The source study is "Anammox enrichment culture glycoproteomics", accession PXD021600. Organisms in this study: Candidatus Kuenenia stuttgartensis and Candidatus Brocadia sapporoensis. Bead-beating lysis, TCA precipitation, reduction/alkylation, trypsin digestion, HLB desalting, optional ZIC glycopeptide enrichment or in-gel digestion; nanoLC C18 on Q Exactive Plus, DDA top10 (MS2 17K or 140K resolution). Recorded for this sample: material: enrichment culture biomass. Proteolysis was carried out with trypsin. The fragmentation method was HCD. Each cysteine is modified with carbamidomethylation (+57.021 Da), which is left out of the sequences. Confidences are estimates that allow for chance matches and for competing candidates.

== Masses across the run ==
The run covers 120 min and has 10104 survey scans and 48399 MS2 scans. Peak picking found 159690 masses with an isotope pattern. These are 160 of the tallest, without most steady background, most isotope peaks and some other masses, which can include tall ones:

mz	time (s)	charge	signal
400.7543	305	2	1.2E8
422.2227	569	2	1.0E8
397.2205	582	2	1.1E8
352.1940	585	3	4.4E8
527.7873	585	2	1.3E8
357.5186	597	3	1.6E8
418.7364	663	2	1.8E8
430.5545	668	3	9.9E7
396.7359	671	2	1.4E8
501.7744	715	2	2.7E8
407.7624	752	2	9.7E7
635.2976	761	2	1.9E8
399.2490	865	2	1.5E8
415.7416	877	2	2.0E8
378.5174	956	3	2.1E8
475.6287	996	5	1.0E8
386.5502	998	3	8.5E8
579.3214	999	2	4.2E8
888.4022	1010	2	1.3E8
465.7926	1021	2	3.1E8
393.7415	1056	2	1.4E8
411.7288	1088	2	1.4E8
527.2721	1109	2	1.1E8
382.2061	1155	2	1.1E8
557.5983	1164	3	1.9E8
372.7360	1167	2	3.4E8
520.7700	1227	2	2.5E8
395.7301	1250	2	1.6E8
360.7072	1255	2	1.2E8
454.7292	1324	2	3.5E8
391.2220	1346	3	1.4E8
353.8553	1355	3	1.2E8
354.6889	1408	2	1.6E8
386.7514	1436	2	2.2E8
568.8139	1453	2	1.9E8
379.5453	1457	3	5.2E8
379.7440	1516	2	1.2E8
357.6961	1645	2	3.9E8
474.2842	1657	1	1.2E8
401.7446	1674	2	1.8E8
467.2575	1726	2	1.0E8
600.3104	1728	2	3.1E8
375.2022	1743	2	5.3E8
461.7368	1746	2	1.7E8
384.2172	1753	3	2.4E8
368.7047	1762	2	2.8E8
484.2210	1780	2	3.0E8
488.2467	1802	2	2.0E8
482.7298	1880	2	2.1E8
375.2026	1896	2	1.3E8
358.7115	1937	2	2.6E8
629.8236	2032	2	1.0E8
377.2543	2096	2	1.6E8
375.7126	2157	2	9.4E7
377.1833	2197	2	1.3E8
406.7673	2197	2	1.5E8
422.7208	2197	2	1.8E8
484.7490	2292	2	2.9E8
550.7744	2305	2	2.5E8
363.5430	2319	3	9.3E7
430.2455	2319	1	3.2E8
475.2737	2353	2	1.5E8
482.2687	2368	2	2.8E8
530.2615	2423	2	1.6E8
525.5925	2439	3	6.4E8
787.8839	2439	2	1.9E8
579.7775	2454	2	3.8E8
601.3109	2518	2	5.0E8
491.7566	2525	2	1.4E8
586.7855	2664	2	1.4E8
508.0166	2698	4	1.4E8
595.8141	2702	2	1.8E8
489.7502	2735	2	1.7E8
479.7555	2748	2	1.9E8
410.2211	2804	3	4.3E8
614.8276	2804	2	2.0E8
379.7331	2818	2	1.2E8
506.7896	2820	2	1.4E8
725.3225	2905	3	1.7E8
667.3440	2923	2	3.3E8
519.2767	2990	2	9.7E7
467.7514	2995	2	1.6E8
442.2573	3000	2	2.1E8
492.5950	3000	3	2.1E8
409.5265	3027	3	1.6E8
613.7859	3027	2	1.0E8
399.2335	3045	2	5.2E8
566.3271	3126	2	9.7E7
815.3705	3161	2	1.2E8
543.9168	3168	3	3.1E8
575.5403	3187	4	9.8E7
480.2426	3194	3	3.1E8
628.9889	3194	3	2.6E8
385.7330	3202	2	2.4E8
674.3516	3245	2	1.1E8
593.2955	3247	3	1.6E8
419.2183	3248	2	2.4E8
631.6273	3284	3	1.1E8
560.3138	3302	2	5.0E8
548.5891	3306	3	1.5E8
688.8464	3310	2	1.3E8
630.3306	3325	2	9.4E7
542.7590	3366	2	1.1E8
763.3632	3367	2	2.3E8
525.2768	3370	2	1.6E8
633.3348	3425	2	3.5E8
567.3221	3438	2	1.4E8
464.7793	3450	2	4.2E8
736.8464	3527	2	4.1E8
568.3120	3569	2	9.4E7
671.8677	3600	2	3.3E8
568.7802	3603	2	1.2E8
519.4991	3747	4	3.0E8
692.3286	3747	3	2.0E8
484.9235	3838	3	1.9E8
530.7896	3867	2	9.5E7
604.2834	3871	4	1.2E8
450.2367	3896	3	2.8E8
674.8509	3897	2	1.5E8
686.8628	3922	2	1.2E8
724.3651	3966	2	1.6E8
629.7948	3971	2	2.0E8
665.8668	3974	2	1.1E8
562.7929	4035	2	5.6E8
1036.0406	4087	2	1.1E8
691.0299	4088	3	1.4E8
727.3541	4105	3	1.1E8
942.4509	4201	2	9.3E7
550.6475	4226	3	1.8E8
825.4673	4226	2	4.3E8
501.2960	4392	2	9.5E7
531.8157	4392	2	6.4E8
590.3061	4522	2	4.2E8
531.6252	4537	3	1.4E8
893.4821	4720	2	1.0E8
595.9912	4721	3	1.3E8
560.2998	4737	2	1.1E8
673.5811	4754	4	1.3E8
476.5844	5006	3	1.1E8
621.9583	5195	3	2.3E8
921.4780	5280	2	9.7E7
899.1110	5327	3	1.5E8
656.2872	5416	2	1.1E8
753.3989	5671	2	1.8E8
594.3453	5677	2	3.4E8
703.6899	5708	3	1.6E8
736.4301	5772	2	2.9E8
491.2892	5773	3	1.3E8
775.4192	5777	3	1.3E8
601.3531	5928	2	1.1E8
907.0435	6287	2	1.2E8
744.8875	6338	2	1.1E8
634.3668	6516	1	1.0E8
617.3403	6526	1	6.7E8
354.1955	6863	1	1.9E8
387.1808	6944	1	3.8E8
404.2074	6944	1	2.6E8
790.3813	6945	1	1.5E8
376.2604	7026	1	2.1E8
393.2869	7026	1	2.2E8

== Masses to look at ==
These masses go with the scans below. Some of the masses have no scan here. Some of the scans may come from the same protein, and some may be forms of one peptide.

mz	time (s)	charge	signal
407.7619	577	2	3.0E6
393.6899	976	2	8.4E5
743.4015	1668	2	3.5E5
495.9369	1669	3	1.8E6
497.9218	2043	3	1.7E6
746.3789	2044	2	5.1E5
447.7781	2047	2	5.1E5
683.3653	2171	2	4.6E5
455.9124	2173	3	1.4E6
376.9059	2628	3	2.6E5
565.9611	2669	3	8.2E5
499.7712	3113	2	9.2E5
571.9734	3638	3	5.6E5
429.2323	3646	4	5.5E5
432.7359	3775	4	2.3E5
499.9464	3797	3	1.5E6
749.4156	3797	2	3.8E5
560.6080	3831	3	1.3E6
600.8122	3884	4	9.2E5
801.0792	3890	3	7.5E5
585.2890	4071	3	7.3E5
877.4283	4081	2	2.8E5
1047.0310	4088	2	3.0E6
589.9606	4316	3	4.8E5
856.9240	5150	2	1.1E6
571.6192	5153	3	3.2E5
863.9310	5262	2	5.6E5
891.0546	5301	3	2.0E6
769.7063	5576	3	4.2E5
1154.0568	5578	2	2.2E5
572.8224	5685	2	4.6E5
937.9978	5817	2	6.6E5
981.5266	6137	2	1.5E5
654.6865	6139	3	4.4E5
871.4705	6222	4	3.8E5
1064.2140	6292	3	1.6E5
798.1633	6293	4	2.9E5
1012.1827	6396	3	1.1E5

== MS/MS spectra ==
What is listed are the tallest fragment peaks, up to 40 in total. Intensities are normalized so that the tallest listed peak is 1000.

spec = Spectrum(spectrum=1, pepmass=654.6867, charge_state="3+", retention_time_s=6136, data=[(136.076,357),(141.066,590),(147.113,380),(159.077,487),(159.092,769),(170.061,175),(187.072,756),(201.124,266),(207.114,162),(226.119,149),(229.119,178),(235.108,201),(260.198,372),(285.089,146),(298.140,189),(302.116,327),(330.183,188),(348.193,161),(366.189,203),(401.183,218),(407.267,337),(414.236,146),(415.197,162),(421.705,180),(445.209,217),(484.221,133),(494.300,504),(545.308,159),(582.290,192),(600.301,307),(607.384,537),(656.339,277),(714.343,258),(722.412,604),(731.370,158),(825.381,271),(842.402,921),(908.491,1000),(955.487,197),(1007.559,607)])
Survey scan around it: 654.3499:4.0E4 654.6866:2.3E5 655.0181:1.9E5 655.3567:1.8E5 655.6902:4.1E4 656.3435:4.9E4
Interpreted peaks:
ion	m/z
y7	908.491
b8	842.402
immonium W	159.092
b2	187.072
y8	1007.559
y6	722.412
y5	607.384
y4	494.300
a2	159.077
y1	147.113
y2	260.198
y3	407.267
int. WD	302.116
b6	600.301
b8-NH3	825.381
int. LS	201.124
b7	714.343
int. VWD	401.183
int. SF	235.108
b9	955.487
b6-H2O	582.290
int. LSF-H2O	330.183
b8²⁺	421.705
int. DL	229.119
int. SF-CO	207.114
int. WDL	415.197
int. LSF	348.193
int. ADKV	414.236
Match: ADADKVNQIVWDLSFLK, confident

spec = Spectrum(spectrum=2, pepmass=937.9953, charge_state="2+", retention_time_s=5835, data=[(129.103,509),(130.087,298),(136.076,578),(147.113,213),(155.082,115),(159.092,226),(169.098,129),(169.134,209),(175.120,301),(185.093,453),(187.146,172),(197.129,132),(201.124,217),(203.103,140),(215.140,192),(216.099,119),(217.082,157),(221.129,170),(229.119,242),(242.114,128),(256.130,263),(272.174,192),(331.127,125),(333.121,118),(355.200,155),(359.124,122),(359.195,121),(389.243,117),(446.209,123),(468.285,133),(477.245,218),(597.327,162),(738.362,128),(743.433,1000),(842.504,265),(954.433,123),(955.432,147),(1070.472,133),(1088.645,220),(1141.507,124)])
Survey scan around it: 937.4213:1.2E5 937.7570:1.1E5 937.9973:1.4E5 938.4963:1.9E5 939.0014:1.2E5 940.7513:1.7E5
Interpreted peaks:
ion	m/z
y7	743.433
y1-H2O	129.103
y1-NH3	130.087
y8	842.504
b2	229.119
y10	1088.645
a2	201.124
y1	147.113
int. PGSLLE	597.327
int. PGSL	355.200
int. PGSLL	468.285
int. PGS	242.114
int. DTN	331.127
int. NDE	359.124
y3	389.243
Match: LDTNDEVFVVPGSLLEK, fairly confident

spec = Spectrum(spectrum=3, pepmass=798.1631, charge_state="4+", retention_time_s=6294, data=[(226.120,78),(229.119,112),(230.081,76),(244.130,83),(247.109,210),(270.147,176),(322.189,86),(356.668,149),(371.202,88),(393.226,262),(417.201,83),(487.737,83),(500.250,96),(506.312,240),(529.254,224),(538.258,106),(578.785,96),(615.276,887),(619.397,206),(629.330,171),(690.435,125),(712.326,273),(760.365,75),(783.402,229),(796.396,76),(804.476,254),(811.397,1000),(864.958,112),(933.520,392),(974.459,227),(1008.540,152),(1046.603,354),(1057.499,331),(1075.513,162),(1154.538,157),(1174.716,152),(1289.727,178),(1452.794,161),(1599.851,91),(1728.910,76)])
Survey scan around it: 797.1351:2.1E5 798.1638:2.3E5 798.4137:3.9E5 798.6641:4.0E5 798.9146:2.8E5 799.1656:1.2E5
Interpreted peaks:
ion	m/z
b7	811.397
b5	615.276
y8	933.520
y9	1046.603
b9-H2O	1057.499
b6	712.326
y3	393.226
y7	804.476
y4	506.312
a7	783.402
b8	974.459
b9-H2O²⁺	529.254
y5	619.397
y11	1289.727
b9	1075.513
y12	1452.794
y17²⁺	1008.540
b6²⁺	356.668
y6	690.435
y14²⁺	864.958
int. VE	229.119
b9²⁺	538.258
b4	500.250
b10-H2O²⁺	578.785
y13	1599.851
b3	371.202
y2	322.189
int. STVE	417.201
b8²⁺	487.737
int. DK	244.130
y14	1728.910
Match: RVDEDPVYTVSTVEFYDKLENALIAFR, confident

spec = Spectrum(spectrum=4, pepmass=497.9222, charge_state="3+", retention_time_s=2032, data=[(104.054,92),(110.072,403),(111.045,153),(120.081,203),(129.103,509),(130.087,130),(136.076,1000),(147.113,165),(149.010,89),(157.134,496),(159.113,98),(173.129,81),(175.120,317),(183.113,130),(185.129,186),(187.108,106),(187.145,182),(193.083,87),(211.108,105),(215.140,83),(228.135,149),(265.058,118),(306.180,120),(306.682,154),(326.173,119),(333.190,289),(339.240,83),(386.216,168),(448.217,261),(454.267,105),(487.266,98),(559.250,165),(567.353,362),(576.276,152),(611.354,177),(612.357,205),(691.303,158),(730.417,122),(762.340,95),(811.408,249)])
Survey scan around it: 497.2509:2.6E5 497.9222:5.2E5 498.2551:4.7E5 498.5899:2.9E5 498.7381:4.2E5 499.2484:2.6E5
Interpreted peaks:
ion	m/z
immonium Y	136.076
b5	567.353
y1	175.120
y3	333.190
y4	448.217
y5-NH3	559.250
y6	691.303
y5	576.276
b6	730.417
int. PID	326.173
b4	454.267
y7	762.340
b3	339.240
Match: KPIDIYADQDSAR, confident

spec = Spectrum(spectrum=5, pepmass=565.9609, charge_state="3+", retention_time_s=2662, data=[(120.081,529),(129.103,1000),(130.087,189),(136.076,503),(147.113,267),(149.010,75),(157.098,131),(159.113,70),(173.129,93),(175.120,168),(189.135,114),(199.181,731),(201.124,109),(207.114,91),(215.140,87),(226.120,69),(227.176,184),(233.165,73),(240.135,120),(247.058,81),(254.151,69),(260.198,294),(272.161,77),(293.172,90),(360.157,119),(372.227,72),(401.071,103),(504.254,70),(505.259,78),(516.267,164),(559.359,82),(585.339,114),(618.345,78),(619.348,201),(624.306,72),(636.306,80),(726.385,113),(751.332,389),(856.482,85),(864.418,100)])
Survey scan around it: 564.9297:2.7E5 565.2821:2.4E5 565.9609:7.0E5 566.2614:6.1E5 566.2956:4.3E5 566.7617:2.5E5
Interpreted peaks:
ion	m/z
a2	129.103
immonium F	120.081
y2	260.198
y1	147.113
y5	619.348
y1-NH3	130.087
b2	157.098
int. PFD	360.157
y4-NH3	505.259
b3-H2O	226.120
Match: VGSFEKEGDKPFDLK, fairly confident

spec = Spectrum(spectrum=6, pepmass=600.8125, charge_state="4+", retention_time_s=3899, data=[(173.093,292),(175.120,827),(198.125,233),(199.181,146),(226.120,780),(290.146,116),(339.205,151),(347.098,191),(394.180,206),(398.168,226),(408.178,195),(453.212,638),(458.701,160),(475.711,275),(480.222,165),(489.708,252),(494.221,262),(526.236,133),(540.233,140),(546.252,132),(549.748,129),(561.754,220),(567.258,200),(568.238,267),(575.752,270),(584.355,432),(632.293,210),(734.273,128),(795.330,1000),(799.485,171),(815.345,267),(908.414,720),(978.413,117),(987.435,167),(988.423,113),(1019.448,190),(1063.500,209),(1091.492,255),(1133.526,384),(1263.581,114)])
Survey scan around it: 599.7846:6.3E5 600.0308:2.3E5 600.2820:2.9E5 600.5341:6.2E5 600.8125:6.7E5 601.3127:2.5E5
Interpreted peaks:
ion	m/z
y1	175.120
y5	584.355
y7	799.485
Match: TNKTDEEGNAIWELSKPIQAR, tentative

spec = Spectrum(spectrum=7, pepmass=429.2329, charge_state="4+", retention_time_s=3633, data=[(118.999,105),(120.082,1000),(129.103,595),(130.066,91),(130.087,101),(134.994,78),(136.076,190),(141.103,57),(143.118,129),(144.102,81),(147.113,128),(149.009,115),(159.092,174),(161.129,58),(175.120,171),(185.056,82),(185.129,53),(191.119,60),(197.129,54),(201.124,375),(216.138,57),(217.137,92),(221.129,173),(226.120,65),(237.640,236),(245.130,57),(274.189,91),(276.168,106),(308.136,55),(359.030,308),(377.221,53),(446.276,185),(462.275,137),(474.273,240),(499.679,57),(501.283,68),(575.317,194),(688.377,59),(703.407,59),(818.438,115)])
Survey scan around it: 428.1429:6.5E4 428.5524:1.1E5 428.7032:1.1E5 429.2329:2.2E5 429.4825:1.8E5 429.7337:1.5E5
Interpreted peaks:
ion	m/z
immonium F	120.082
y5	575.317
y4	446.276
immonium W	159.092
y1	175.120
y7	818.438
y2	276.168
b4	501.283
y6	703.407
b2	216.138
Match: SKWVFTFDKEAVTR, confident

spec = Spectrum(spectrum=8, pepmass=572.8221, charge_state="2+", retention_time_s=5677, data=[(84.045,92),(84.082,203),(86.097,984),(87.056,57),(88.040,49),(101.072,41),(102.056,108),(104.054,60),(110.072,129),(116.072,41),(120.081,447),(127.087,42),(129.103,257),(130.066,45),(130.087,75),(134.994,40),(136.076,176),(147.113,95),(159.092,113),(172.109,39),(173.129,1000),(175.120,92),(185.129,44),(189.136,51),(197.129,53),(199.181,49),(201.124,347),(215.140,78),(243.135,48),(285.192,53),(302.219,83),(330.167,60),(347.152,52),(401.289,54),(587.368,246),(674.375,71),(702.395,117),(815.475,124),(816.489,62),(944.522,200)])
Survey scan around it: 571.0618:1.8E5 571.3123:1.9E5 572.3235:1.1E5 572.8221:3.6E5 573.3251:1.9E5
Interpreted peaks:
ion	m/z
a2	173.129
immonium L/I	86.097
b2	201.124
y4	587.368
y7	944.522
y6	815.475
y5	702.395
immonium W	159.092
immonium E	102.056
immonium E-H2O	84.045
y2	302.219
int. LE-CO	215.140
b3	330.167
y3	401.289
y2-NH3	285.192
y1	189.136
immonium D	88.040
int. LE	243.135
y1-NH3	172.109
Match: SLELDWVIR(+14.02), fairly confident

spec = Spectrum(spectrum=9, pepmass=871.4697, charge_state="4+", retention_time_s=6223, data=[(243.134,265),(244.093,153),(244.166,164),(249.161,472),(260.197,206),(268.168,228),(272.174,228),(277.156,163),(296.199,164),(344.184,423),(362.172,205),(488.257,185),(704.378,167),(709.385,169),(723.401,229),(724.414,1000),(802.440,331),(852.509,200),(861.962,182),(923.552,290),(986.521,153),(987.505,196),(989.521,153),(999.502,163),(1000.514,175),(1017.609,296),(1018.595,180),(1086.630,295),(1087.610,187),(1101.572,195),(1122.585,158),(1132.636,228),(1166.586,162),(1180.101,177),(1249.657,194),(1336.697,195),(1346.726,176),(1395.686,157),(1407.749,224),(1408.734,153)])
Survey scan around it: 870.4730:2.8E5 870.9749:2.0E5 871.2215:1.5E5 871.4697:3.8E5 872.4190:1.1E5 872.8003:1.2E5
Interpreted peaks:
ion	m/z
b3	344.184
y9	1017.609
y10	1132.636
y2	260.197
b21-NH3²⁺	1166.586
b25-NH3²⁺	1395.686
b9-H2O	986.521
Match: TLEIVDFVSDKPEDLSVYGLKDPVFEVSVIK via the M+2 peak, tentative

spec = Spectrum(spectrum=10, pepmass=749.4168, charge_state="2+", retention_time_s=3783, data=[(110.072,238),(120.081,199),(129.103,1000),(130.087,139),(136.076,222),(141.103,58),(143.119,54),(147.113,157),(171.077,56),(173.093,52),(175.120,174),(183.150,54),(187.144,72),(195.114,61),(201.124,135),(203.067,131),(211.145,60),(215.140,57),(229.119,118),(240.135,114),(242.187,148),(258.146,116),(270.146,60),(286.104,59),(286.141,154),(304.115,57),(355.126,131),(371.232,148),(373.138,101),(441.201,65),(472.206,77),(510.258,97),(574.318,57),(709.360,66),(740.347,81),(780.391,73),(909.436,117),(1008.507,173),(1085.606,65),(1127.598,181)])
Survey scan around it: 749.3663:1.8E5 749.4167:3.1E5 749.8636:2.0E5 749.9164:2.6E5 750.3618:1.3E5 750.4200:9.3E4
Interpreted peaks:
ion	m/z
y1-H2O	129.103
y10	1127.598
y1	147.113
b3	371.232
b2	242.187
y1-NH3	130.087
y2-NH3	258.146
y5	574.318
Match: IKEPLDDLADLQK, fairly confident

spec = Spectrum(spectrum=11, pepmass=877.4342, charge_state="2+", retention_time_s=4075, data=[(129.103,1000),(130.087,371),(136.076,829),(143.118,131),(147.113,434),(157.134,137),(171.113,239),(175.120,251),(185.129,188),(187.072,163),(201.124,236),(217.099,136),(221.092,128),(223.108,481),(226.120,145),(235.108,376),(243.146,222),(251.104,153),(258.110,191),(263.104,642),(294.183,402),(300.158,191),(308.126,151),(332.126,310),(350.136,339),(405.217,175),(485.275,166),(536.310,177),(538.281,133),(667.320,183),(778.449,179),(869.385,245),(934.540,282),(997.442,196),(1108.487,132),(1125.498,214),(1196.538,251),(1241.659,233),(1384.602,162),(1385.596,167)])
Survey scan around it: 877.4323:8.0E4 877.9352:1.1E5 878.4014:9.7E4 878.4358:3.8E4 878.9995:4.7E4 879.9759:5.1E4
Interpreted peaks:
ion	m/z
y1-H2O	129.103
immonium Y	136.076
b2	263.104
int. SY-CO	223.108
y1	147.113
y2	294.183
a2	235.108
y1-NH3	130.087
b3	350.136
b3-H2O	332.126
y8	934.540
y11	1241.659
int. NK	243.146
y6	778.449
y4	536.310
y3-H2O	405.217
int. NKLE	485.275
int. SY	251.104
int. SYG	308.126
int. YG	221.092
Match: FDSYGSYGVNKLEFK, fairly confident

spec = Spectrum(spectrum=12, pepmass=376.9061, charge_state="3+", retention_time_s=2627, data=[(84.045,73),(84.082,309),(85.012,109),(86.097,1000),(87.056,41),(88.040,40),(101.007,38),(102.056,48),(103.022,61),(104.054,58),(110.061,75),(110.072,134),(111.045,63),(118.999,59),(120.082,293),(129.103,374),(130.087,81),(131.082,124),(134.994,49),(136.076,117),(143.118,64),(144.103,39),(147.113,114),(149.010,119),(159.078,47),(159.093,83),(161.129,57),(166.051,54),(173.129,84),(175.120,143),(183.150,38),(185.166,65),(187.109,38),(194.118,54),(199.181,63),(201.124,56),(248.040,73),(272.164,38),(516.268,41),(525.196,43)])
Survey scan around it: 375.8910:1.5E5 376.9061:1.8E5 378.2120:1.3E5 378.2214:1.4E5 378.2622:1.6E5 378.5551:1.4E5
Interpreted peaks: none made
Match: unassigned

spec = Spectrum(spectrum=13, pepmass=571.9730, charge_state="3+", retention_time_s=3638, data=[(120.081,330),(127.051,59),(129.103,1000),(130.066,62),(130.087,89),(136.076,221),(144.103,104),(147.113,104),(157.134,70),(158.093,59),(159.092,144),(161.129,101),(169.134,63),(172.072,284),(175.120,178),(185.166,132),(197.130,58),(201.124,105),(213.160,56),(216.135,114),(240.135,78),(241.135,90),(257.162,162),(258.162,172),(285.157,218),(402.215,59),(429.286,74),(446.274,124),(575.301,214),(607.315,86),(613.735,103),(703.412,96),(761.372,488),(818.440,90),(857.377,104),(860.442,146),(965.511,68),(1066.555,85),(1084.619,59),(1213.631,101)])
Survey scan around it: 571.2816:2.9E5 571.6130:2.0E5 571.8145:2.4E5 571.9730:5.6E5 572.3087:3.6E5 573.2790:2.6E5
Same neutral mass as scan 7, at another charge and at about the same time. Recurring here: scan 7's b2, y1, y4, y6 and y7.
Interpreted peaks:
ion	m/z
immonium F	120.081
y1	175.120
immonium W	159.092
y4	446.274
b2	216.135
y10	1213.631
y6	703.412
y7	818.440
y10²⁺	607.315
y9	1066.555
y8	965.511
y1-NH3	158.093
b3	402.215
Match: SKWVFTFDKEAVTR, confident

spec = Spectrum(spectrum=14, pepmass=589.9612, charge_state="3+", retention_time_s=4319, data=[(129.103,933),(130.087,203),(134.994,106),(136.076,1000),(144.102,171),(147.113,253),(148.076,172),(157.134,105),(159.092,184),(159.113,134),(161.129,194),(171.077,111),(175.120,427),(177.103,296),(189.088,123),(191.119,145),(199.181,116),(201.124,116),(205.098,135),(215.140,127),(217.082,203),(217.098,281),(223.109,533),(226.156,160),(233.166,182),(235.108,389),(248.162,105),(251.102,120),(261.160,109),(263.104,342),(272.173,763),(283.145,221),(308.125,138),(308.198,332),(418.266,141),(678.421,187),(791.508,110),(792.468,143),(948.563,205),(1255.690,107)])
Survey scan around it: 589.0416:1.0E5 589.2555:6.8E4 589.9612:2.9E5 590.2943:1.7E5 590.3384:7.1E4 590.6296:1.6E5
Interpreted peaks: none made
Match: no reliable match

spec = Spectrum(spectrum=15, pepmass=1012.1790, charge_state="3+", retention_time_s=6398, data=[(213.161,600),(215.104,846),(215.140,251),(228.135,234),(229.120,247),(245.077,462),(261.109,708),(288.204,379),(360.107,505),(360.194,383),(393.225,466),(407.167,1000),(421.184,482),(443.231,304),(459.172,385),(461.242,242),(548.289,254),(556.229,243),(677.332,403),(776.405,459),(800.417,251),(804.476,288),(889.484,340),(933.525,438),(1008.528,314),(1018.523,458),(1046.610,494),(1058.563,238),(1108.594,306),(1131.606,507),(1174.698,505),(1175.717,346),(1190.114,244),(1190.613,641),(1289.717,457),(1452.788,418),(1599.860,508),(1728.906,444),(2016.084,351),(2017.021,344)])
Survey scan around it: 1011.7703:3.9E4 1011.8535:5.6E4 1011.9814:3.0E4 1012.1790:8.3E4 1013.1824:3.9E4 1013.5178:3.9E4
Interpreted peaks:
ion	m/z
b2	215.104
y20²⁺ iso1	1190.613
y13	1599.860
int. DED	360.107
y10	1174.698
y9	1046.610
y3	393.225
int. DE	245.077
y11	1289.717
y14	1728.906
y8	933.525
y12	1452.788
b4	459.172
int. PVY	360.194
y17	2016.084
y17²⁺	1008.528
y19²⁺	1108.594
y7	804.476
y13²⁺	800.417
int. VE	229.120
y20²⁺	1190.114
b5	556.229
int. PVYT	461.242
Match: VDEDPVYTVSTVEFYDKLENALIAFR via the M+1 peak, confident

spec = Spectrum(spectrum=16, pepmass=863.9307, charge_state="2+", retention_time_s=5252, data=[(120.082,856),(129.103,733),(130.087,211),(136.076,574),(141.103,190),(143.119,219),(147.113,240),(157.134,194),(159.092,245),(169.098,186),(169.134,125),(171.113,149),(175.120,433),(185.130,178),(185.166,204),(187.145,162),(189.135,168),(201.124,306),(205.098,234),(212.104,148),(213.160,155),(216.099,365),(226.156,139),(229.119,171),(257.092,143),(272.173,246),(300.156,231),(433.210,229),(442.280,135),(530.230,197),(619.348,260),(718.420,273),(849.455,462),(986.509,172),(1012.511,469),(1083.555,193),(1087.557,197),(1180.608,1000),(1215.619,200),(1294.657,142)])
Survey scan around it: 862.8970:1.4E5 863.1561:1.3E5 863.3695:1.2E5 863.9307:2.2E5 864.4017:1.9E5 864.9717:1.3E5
Interpreted peaks:
ion	m/z
y10	1180.608
immonium F	120.082
immonium Y	136.076
y8	1012.511
y7	849.455
y1	175.120
int. VT	201.124
y6	718.420
y5	619.348
b2	205.098
b4	433.210
int. GL-CO	143.119
b5-NH3	530.230
y9	1083.555
int. PA-CO	141.103
int. PA	169.098
int. LD	229.119
int. GL	171.113
int. NP	212.104
y11	1294.657
Match: FGLDNPAYMVTVTE(+14.02)R, leaning; FGLDNPAYMVTVTER(+14.02), doubtful
Same sequence; the site is what is uncertain.

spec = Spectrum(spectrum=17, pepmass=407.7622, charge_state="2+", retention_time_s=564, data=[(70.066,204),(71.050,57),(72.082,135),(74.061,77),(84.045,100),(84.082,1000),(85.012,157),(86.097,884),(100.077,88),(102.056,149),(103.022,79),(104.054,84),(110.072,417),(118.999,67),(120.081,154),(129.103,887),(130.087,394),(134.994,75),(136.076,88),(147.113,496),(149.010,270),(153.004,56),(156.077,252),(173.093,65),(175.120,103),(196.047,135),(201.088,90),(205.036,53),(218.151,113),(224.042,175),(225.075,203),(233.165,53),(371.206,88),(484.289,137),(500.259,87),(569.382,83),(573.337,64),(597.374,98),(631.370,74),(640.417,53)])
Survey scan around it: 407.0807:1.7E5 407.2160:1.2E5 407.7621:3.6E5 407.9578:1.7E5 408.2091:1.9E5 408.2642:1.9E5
Interpreted peaks:
ion	m/z
immonium K-NH3	84.082
y1-H2O	129.103
immonium L/I	86.097
y1	147.113
y1-NH3	130.087
b4	484.289
immonium V	72.082
y2	218.151
b5	597.374
b3	371.206
a5	569.382
Match: VRDIIAK, fairly confident

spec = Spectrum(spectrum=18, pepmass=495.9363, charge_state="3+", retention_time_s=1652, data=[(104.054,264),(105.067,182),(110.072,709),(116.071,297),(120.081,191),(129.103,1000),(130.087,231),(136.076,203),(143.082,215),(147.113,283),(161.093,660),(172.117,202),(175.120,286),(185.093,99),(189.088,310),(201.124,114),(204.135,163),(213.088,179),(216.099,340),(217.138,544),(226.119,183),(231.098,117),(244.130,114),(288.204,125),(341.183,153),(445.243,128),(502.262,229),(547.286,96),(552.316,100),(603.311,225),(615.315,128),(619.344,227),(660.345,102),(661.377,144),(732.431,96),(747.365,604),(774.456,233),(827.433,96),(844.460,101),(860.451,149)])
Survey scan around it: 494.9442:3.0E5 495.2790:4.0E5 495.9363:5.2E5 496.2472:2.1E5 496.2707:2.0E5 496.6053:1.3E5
Interpreted peaks:
ion	m/z
y1-H2O	129.103
a2	161.093
b2	189.088
y1	147.113
y1-NH3	130.087
y5	502.262
y6	603.311
int. PDK	341.183
y4	445.243
y2-NH3	244.130
y8	844.460
y8-NH3	827.433
Match: TSPDKIQITGPSNK, fairly confident

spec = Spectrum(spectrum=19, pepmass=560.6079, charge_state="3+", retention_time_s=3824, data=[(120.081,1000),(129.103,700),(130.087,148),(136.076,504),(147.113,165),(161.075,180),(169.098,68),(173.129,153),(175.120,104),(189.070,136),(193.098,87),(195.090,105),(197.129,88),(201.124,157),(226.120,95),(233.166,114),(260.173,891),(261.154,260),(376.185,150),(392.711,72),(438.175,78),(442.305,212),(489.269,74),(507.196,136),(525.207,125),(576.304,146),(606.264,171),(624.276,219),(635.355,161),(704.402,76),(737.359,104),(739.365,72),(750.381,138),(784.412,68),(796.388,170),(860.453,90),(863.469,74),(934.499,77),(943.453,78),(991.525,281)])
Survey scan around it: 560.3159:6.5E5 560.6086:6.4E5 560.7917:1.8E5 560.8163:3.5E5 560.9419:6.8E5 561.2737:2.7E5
Interpreted peaks:
ion	m/z
immonium F	120.081
y1-H2O	129.103
immonium Y	136.076
y2	261.154
b6	624.276
b6-H2O	606.264
y7	796.388
y1	147.113
int. SL	201.124
int. SL-CO	173.129
y3	376.185
y1-NH3	130.087
y5	576.304
b5-H2O	507.196
b5	525.207
b2	195.090
b7	737.359
y8	943.453
b4	438.175
y4	489.269
y6	739.365
Match: GHDQSVIFGYSLDNK, confident

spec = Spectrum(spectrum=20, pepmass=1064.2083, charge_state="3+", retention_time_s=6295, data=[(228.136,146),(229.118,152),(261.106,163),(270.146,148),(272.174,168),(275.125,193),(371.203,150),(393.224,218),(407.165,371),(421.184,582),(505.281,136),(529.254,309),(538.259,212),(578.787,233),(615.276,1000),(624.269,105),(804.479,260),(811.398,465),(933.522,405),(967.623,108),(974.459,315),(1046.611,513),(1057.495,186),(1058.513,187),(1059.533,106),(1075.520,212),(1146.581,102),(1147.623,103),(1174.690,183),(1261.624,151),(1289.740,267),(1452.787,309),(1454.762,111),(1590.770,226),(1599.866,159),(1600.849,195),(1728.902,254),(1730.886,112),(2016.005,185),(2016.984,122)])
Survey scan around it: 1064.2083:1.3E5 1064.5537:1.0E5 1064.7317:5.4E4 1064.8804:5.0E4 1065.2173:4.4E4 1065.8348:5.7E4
Interpreted peaks:
ion	m/z
b5	615.276
y9	1046.611
b7	811.398
y8	933.522
b8	974.459
y12	1452.787
b9-H2O²⁺	529.254
y11	1289.740
y7	804.479
y14	1728.902
b10-H2O²⁺	578.787
b14	1590.770
y3	393.224
b9²⁺	538.259
b9	1075.520
b9-H2O	1057.495
y10	1174.690
y13	1599.866
int. VE	229.118
b11	1261.624
b3	371.203
Match: RVDEDPVYTVSTVEFYDKLENALIAFR via the M+1 peak, confident

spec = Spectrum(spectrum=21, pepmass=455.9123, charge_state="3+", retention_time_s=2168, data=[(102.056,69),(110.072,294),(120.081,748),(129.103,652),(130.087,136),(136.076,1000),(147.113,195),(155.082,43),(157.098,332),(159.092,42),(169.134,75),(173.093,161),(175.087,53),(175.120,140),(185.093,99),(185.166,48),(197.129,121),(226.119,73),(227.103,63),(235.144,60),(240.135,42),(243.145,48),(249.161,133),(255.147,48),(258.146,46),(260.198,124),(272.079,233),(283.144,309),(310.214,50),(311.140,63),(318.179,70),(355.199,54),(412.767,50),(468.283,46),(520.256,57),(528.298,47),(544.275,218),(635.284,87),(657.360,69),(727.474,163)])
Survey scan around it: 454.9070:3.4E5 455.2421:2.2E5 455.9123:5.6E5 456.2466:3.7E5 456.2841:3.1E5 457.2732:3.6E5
Interpreted peaks:
ion	m/z
immonium Y	136.076
immonium F	120.081
y1-H2O	129.103
int. VG	157.098
a2	283.144
y5	544.275
y1	147.113
y1-NH3	130.087
y3	318.179
immonium E	102.056
y6	657.360
int. PE	227.103
b2	311.140
y2-H2O	243.145
y10²⁺	528.298
int. KLPE	468.283
Match: FYVGNKLPEGNK, fairly confident

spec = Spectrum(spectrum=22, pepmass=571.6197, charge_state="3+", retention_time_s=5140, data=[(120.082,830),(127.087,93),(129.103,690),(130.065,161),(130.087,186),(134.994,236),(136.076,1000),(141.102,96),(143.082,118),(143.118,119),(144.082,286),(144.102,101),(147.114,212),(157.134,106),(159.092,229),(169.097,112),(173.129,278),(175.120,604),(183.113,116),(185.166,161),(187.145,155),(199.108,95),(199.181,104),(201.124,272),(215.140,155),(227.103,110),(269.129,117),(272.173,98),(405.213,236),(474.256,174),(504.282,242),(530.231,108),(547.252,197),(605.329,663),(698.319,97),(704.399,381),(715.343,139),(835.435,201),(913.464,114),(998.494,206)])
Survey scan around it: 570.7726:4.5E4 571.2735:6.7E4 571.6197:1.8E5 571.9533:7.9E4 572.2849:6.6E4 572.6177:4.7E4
Interpreted peaks:
ion	m/z
immonium Y	136.076
immonium F	120.082
y5	605.329
y1	175.120
y6	704.399
int. VT-CO	173.129
int. VT	201.124
y4	504.282
y3	405.213
y8	998.494
y7	835.435
b5	547.252
b7	715.343
int. VT-H2O	183.113
int. PA	169.097
b5-NH3	530.231
int. PA-CO	141.102
Match: FGLDNPAYMVTVTER, confident

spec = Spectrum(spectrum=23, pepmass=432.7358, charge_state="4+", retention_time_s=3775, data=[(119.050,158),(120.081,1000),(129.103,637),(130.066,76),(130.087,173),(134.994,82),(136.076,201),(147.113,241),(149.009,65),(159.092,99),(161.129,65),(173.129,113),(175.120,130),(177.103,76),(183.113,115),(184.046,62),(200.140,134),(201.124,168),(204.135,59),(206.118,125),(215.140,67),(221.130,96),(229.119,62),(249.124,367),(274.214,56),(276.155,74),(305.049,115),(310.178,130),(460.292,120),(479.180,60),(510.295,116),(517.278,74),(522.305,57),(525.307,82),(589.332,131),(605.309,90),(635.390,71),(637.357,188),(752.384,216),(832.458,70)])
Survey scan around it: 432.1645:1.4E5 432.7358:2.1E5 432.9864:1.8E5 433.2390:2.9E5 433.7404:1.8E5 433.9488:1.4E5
Interpreted peaks:
ion	m/z
immonium F	120.081
y5	589.332
y1	175.120
immonium W	159.092
y10-H2O²⁺	605.309
y7	832.458
Match: SKWVFTFDKE(+14.02)AVTR, doubtful; SKWVFTFDKEAVTR(+14.02), doubtful
Same sequence; the site is what is uncertain.

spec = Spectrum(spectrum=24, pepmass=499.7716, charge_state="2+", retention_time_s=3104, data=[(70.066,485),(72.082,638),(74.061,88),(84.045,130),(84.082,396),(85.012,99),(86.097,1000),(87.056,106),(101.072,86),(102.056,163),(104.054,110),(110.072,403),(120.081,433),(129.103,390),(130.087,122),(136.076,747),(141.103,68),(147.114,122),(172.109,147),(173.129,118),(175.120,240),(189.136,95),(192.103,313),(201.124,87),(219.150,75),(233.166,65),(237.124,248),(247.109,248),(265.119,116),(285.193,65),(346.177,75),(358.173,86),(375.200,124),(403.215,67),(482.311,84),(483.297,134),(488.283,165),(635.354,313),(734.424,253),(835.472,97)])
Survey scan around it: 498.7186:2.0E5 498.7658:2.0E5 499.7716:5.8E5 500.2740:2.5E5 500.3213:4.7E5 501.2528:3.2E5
Interpreted peaks:
ion	m/z
immonium L/I	86.097
immonium Y	136.076
immonium V	72.082
immonium F	120.081
y5	635.354
y6	734.424
a2	237.124
b2-H2O	247.109
y1	175.120
y4	488.283
y3	375.200
int. TV-CO	173.129
b2	265.119
y7	835.472
immonium T	74.061
int. TV	201.124
y3-NH3	358.173
b3-H2O	346.177
Match: YTVFIGE(+14.02)R, tentative; YTVFIGER(+14.02), doubtful
Same sequence; the site is what is uncertain.

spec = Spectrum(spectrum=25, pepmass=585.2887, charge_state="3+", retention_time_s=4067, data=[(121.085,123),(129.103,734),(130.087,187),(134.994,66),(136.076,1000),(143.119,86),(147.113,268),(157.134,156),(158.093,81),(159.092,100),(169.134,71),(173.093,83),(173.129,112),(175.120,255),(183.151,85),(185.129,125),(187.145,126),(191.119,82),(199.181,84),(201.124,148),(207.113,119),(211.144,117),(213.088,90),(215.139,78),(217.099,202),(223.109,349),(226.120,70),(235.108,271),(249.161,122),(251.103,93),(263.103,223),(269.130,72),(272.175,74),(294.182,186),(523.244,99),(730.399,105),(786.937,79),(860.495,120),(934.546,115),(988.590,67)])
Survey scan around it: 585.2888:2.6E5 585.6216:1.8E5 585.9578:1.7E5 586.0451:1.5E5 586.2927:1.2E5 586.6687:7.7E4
The same neutral mass as scan 11, at another charge and at about the same time. Shared peaks include scan 11's b2, y1, y2 and y8.
Interpreted peaks:
ion	m/z
immonium Y	136.076
y1-H2O	129.103
a2	235.108
y1	147.113
b2	263.103
y1-NH3	130.087
y2	294.182
y7-NH3	860.495
y8	934.546
Match: FDSYGSYGVNKLEFK, fairly confident

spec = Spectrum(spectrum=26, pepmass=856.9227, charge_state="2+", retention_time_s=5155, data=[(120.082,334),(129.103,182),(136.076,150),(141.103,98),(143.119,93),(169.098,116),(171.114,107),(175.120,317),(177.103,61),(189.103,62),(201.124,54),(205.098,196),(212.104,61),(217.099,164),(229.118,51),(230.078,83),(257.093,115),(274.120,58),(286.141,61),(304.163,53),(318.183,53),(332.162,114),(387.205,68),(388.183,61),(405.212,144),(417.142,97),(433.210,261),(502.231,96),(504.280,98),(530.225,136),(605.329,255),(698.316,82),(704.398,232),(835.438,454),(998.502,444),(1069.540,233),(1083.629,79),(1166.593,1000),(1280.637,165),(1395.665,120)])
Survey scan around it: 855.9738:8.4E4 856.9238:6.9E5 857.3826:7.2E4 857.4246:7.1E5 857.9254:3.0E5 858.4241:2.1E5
Same neutral mass as scan 22, in a different charge state and at about the same time. Shared peaks include that scan's y1, y3, y4, y5, y6, y7 and y8.
Interpreted peaks:
ion	m/z
y10	1166.593
y7	835.438
y8	998.502
immonium F	120.082
y1	175.120
b4	433.210
y5	605.329
y9	1069.540
y6	704.398
b2	205.098
y11	1280.637
immonium Y	136.076
y3	405.212
b5-NH3	530.225
y12	1395.665
int. PA	169.098
int. PAY	332.162
int. GL	171.114
int. PA-CO	141.103
y4	504.280
int. GL-CO	143.119
int. DN	230.078
b7-NH3	698.316
y3-H2O	387.205
y3-NH3	388.183
a2	177.103
int. NP	212.104
int. GLD	286.141
int. VT	201.124
y2	304.163
b3	318.183
int. LD	229.118
Match: FGLDNPAYMVTVTER, confident

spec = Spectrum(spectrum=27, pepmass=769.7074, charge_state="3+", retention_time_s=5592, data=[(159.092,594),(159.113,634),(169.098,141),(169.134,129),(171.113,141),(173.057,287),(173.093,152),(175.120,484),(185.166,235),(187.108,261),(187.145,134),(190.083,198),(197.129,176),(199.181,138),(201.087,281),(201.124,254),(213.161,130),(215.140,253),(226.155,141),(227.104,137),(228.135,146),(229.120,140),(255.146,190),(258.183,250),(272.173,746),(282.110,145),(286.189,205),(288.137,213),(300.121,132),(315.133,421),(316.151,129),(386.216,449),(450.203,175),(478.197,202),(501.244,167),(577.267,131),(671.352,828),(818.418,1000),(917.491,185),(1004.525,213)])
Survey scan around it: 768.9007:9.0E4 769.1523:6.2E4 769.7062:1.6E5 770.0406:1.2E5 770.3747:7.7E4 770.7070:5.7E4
Interpreted peaks:
ion	m/z
y7	818.418
y6	671.352
y2	272.173
int. SV-CO	159.113
y1	175.120
y3	386.216
b3	315.133
b2	201.087
int. SV	187.108
int. LS	201.124
y9	1004.525
b4	478.197
y2-NH3	255.146
y8	917.491
a4	450.203
y4	501.244
a2	173.093
int. PSD-H2O	282.110
int. SV-H2O	169.098
int. VA	171.113
int. DL	229.120
int. PSD	300.121
b5	577.267
int. SDL	316.151
Match: AENYVAENPSDLSVFGLDNPR, confident

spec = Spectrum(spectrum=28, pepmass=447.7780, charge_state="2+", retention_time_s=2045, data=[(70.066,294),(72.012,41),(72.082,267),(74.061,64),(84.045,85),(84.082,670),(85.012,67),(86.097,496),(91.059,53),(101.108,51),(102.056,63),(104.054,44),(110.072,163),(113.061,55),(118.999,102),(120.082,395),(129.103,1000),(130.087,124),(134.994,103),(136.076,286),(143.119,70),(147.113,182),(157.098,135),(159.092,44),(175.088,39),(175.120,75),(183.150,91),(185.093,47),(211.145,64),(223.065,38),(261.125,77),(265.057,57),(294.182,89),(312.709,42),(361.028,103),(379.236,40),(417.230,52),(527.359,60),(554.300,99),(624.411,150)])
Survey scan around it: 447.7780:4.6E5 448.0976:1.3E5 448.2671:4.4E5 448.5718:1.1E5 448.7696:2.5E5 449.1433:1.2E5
Interpreted peaks:
ion	m/z
y1-H2O	129.103
immonium K-NH3	84.082
immonium L/I	86.097
immonium F	120.082
immonium P	70.066
immonium Y	136.076
immonium V	72.082
y1	147.113
y1-NH3	130.087
y4	554.300
y2	294.182
b2-NH3	211.145
a1	101.108
Match: KVLPYFK, fairly confident

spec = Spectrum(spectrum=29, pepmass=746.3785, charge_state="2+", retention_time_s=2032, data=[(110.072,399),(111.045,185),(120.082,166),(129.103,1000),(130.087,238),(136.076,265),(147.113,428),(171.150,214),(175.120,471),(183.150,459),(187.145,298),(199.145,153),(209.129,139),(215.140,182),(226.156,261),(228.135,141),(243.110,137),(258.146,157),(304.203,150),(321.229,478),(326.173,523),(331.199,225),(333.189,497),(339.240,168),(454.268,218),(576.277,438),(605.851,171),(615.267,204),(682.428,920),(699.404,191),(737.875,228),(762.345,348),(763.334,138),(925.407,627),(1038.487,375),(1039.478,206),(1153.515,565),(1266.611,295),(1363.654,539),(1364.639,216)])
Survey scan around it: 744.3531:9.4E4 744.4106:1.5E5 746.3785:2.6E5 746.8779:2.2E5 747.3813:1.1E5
Same neutral mass as scan 4, at another charge and at about the same time. Recurring here: scan 4's b3, b4, y1, y3, y5 and y7.
Interpreted peaks:
ion	m/z
y8	925.407
y10	1153.515
y12	1363.654
int. PID	326.173
y3	333.189
b3-H2O	321.229
y1	175.120
y5	576.277
y9	1038.487
y7	762.345
y11	1266.611
immonium Y	136.076
b2	226.156
b4	454.268
b3	339.240
b2-NH3	209.129
Match: KPIDIYADQDSAR, confident

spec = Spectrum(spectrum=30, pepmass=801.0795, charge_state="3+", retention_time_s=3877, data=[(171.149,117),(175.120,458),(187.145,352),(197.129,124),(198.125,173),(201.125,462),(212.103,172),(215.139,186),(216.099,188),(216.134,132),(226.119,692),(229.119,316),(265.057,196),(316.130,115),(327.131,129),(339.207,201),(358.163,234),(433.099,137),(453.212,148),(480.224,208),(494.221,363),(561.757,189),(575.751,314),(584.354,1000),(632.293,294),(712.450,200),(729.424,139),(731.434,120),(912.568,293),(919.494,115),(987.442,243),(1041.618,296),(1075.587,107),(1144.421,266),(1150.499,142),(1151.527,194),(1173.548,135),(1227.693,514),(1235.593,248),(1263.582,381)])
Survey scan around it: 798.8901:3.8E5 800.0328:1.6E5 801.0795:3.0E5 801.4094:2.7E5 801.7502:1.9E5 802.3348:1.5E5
Interpreted peaks:
ion	m/z
y5	584.354
y10	1227.693
y1	175.120
y9	1041.618
y8	912.568
int. PIQ	339.207
y6	712.450
b2	216.099
b11	1173.548
Match: TNKTDEEGNAIWELSKPIQAR via the M+1 peak, fairly confident

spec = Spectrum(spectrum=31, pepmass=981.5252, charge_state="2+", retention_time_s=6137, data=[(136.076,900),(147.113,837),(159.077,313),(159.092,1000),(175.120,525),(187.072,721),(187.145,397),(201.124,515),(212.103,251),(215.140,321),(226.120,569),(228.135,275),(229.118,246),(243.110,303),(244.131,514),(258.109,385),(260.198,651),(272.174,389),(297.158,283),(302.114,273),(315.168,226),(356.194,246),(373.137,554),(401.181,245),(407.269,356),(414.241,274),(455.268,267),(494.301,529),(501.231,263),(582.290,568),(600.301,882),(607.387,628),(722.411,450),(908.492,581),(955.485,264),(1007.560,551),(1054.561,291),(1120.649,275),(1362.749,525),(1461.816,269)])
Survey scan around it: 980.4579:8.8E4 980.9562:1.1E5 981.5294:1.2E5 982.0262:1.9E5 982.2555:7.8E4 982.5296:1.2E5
Same neutral mass as scan 1, in a different charge state and at about the same time. Recurring here: that scan's y1, y2, y3, y4, y5, y6, y7 and y8.
Interpreted peaks:
ion	m/z
immonium W	159.092
b6	600.301
y1	147.113
b2	187.072
y2	260.198
y5	607.387
y7	908.492
b6-H2O	582.290
b4	373.137
y8	1007.560
y4	494.301
y11	1362.749
int. LS	201.124
int. DK	244.131
y6	722.411
b3	258.109
y3	407.269
a2	159.077
int. NQ	243.110
b10	1054.561
y9	1120.649
int. WD	302.114
y12	1461.816
b9	955.485
b5	501.231
int. DL	229.118
int. NQI	356.194
int. VWD	401.181
int. ADK	315.168
Match: ADADKVNQIVWDLSFLK, confident

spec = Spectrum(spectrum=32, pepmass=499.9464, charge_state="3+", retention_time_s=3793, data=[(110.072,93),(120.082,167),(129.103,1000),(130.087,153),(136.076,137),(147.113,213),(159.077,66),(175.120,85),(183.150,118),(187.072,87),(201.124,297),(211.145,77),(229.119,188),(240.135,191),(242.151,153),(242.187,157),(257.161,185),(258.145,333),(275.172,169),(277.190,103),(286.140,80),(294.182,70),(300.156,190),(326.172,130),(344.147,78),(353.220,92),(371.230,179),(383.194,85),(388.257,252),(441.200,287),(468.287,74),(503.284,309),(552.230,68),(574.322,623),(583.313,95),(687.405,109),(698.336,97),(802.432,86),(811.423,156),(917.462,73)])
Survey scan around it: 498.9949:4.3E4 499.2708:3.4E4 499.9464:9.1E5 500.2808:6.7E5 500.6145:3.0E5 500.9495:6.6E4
The same neutral mass as scan 10, in a different charge state and at about the same time. Shared peaks include scan 10's b2, b3, y1 and y5.
Interpreted peaks:
ion	m/z
y1-H2O	129.103
y5	574.322
y2-NH3	258.145
y4	503.284
int. LD-CO	201.124
int. PLDD	441.200
y3	388.257
y1	147.113
int. DLA	300.156
int. LD	229.119
y2-H2O	257.161
b3	371.230
y2	275.172
b2	242.187
b7	811.423
int. LQ	242.151
y1-NH3	130.087
int. PLD	326.172
int. PL-CO	183.150
y6	687.405
b3-H2O	353.220
int. AD	187.072
y7	802.432
int. LDD	344.147
int. PL	211.145
b4	468.287
y8	917.462
int. AD-CO	159.077
Match: IKEPLDDLADLQK, confident

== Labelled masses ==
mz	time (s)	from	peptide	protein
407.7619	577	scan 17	VRDIIAK	DUF4340 domain-containing protein (Q1Q2S8)
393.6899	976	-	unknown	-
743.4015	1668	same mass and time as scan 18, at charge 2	TSPDKIQITGPSNK	DUF4340 domain-containing protein (Q1Q2S8)
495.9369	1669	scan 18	TSPDKIQITGPSNK	DUF4340 domain-containing protein (Q1Q2S8)
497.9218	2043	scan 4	KPIDIYADQDSAR	DUF4340 domain-containing protein (Q1Q2S8)
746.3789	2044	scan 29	KPIDIYADQDSAR	DUF4340 domain-containing protein (Q1Q2S8)
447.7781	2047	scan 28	KVLPYFK	DUF4340 domain-containing protein (Q1Q2S8)
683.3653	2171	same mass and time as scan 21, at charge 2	FYVGNKLPEGNK	DUF4340 domain-containing protein (Q1Q2S8)
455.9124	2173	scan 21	FYVGNKLPEGNK	DUF4340 domain-containing protein (Q1Q2S8)
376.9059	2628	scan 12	unknown	-
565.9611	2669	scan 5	VGSFEKEGDKPFDLK	DUF4340 domain-containing protein (Q1Q2S8)
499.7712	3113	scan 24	YTVFIGE(+14.02)R (site uncertain)	DUF4340 domain-containing protein (Q1Q2S8)
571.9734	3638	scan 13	SKWVFTFDKEAVTR	DUF4340 domain-containing protein (Q1Q2S8)
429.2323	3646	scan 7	SKWVFTFDKEAVTR	DUF4340 domain-containing protein (Q1Q2S8)
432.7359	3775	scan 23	SKWVFTFDKE(+14.02)AVTR (only a guess)	DUF4340 domain-containing protein (Q1Q2S8), if the peptide is right
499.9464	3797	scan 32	IKEPLDDLADLQK	DUF4340 domain-containing protein (Q1Q2S8)
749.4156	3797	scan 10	IKEPLDDLADLQK	DUF4340 domain-containing protein (Q1Q2S8)
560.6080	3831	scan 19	GHDQSVIFGYSLDNK	DUF4340 domain-containing protein (Q1Q2S8)
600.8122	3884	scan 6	TNKTDEEGNAIWELSKPIQAR (uncertain)	DUF4340 domain-containing protein (Q1Q2S8), if the peptide is right
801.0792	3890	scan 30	TNKTDEEGNAIWELSKPIQAR via the M+1 peak	DUF4340 domain-containing protein (Q1Q2S8)
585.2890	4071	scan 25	FDSYGSYGVNKLEFK	DUF4340 domain-containing protein (Q1Q2S8)
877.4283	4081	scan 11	FDSYGSYGVNKLEFK	DUF4340 domain-containing protein (Q1Q2S8)
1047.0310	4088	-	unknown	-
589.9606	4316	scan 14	unknown	-
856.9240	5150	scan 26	FGLDNPAYMVTVTER	DUF4340 domain-containing protein (Q1Q2S8)
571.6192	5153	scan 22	FGLDNPAYMVTVTER	DUF4340 domain-containing protein (Q1Q2S8)
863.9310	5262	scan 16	FGLDNPAYMVTVTE(+14.02)R (site uncertain)	DUF4340 domain-containing protein (Q1Q2S8)
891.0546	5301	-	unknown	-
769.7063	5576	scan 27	AENYVAENPSDLSVFGLDNPR	DUF4340 domain-containing protein (Q1Q2S8)
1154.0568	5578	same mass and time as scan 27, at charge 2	AENYVAENPSDLSVFGLDNPR	DUF4340 domain-containing protein (Q1Q2S8)
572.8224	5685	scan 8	SLELDWVIR(+14.02)	DUF4340 domain-containing protein (Q1Q2S8)
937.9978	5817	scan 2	LDTNDEVFVVPGSLLEK	DUF4340 domain-containing protein (Q1Q2S8)
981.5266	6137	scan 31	ADADKVNQIVWDLSFLK	DUF4340 domain-containing protein (Q1Q2S8)
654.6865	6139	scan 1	ADADKVNQIVWDLSFLK	DUF4340 domain-containing protein (Q1Q2S8)
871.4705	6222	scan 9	TLEIVDFVSDKPEDLSVYGLKDPVFEVSVIK via the M+2 peak (uncertain)	DUF4340 domain-containing protein (Q1Q2S8), if the peptide is right
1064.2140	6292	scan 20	RVDEDPVYTVSTVEFYDKLENALIAFR via the M+1 peak	DUF4340 domain-containing protein (Q1Q2S8)
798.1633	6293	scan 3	RVDEDPVYTVSTVEFYDKLENALIAFR	DUF4340 domain-containing protein (Q1Q2S8)
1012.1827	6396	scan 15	VDEDPVYTVSTVEFYDKLENALIAFR via the M+1 peak	DUF4340 domain-containing protein (Q1Q2S8)

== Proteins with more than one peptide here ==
- Scans 1, 2, 3, 4, 5, 7, 8, 10, 11, 13, 15, 16, 17, 18, 19, 20, 21, 22, 24, 25, 26, 27, 28, 29, 30, 31 and 32: 19 peptides of DUF4340 domain-containing protein (KsCSTR_20450, Q1Q2S8, Kuenenia stuttgartiensis). These scans cover residues 39-45, 99-113, 132-153, 164-180, 190-203, 224-243, 265-294, 331-345, 356-377, 424-435, 440-466 and 495-553 of its 809 residues. Scans 6, 9 and 23 may belong here too.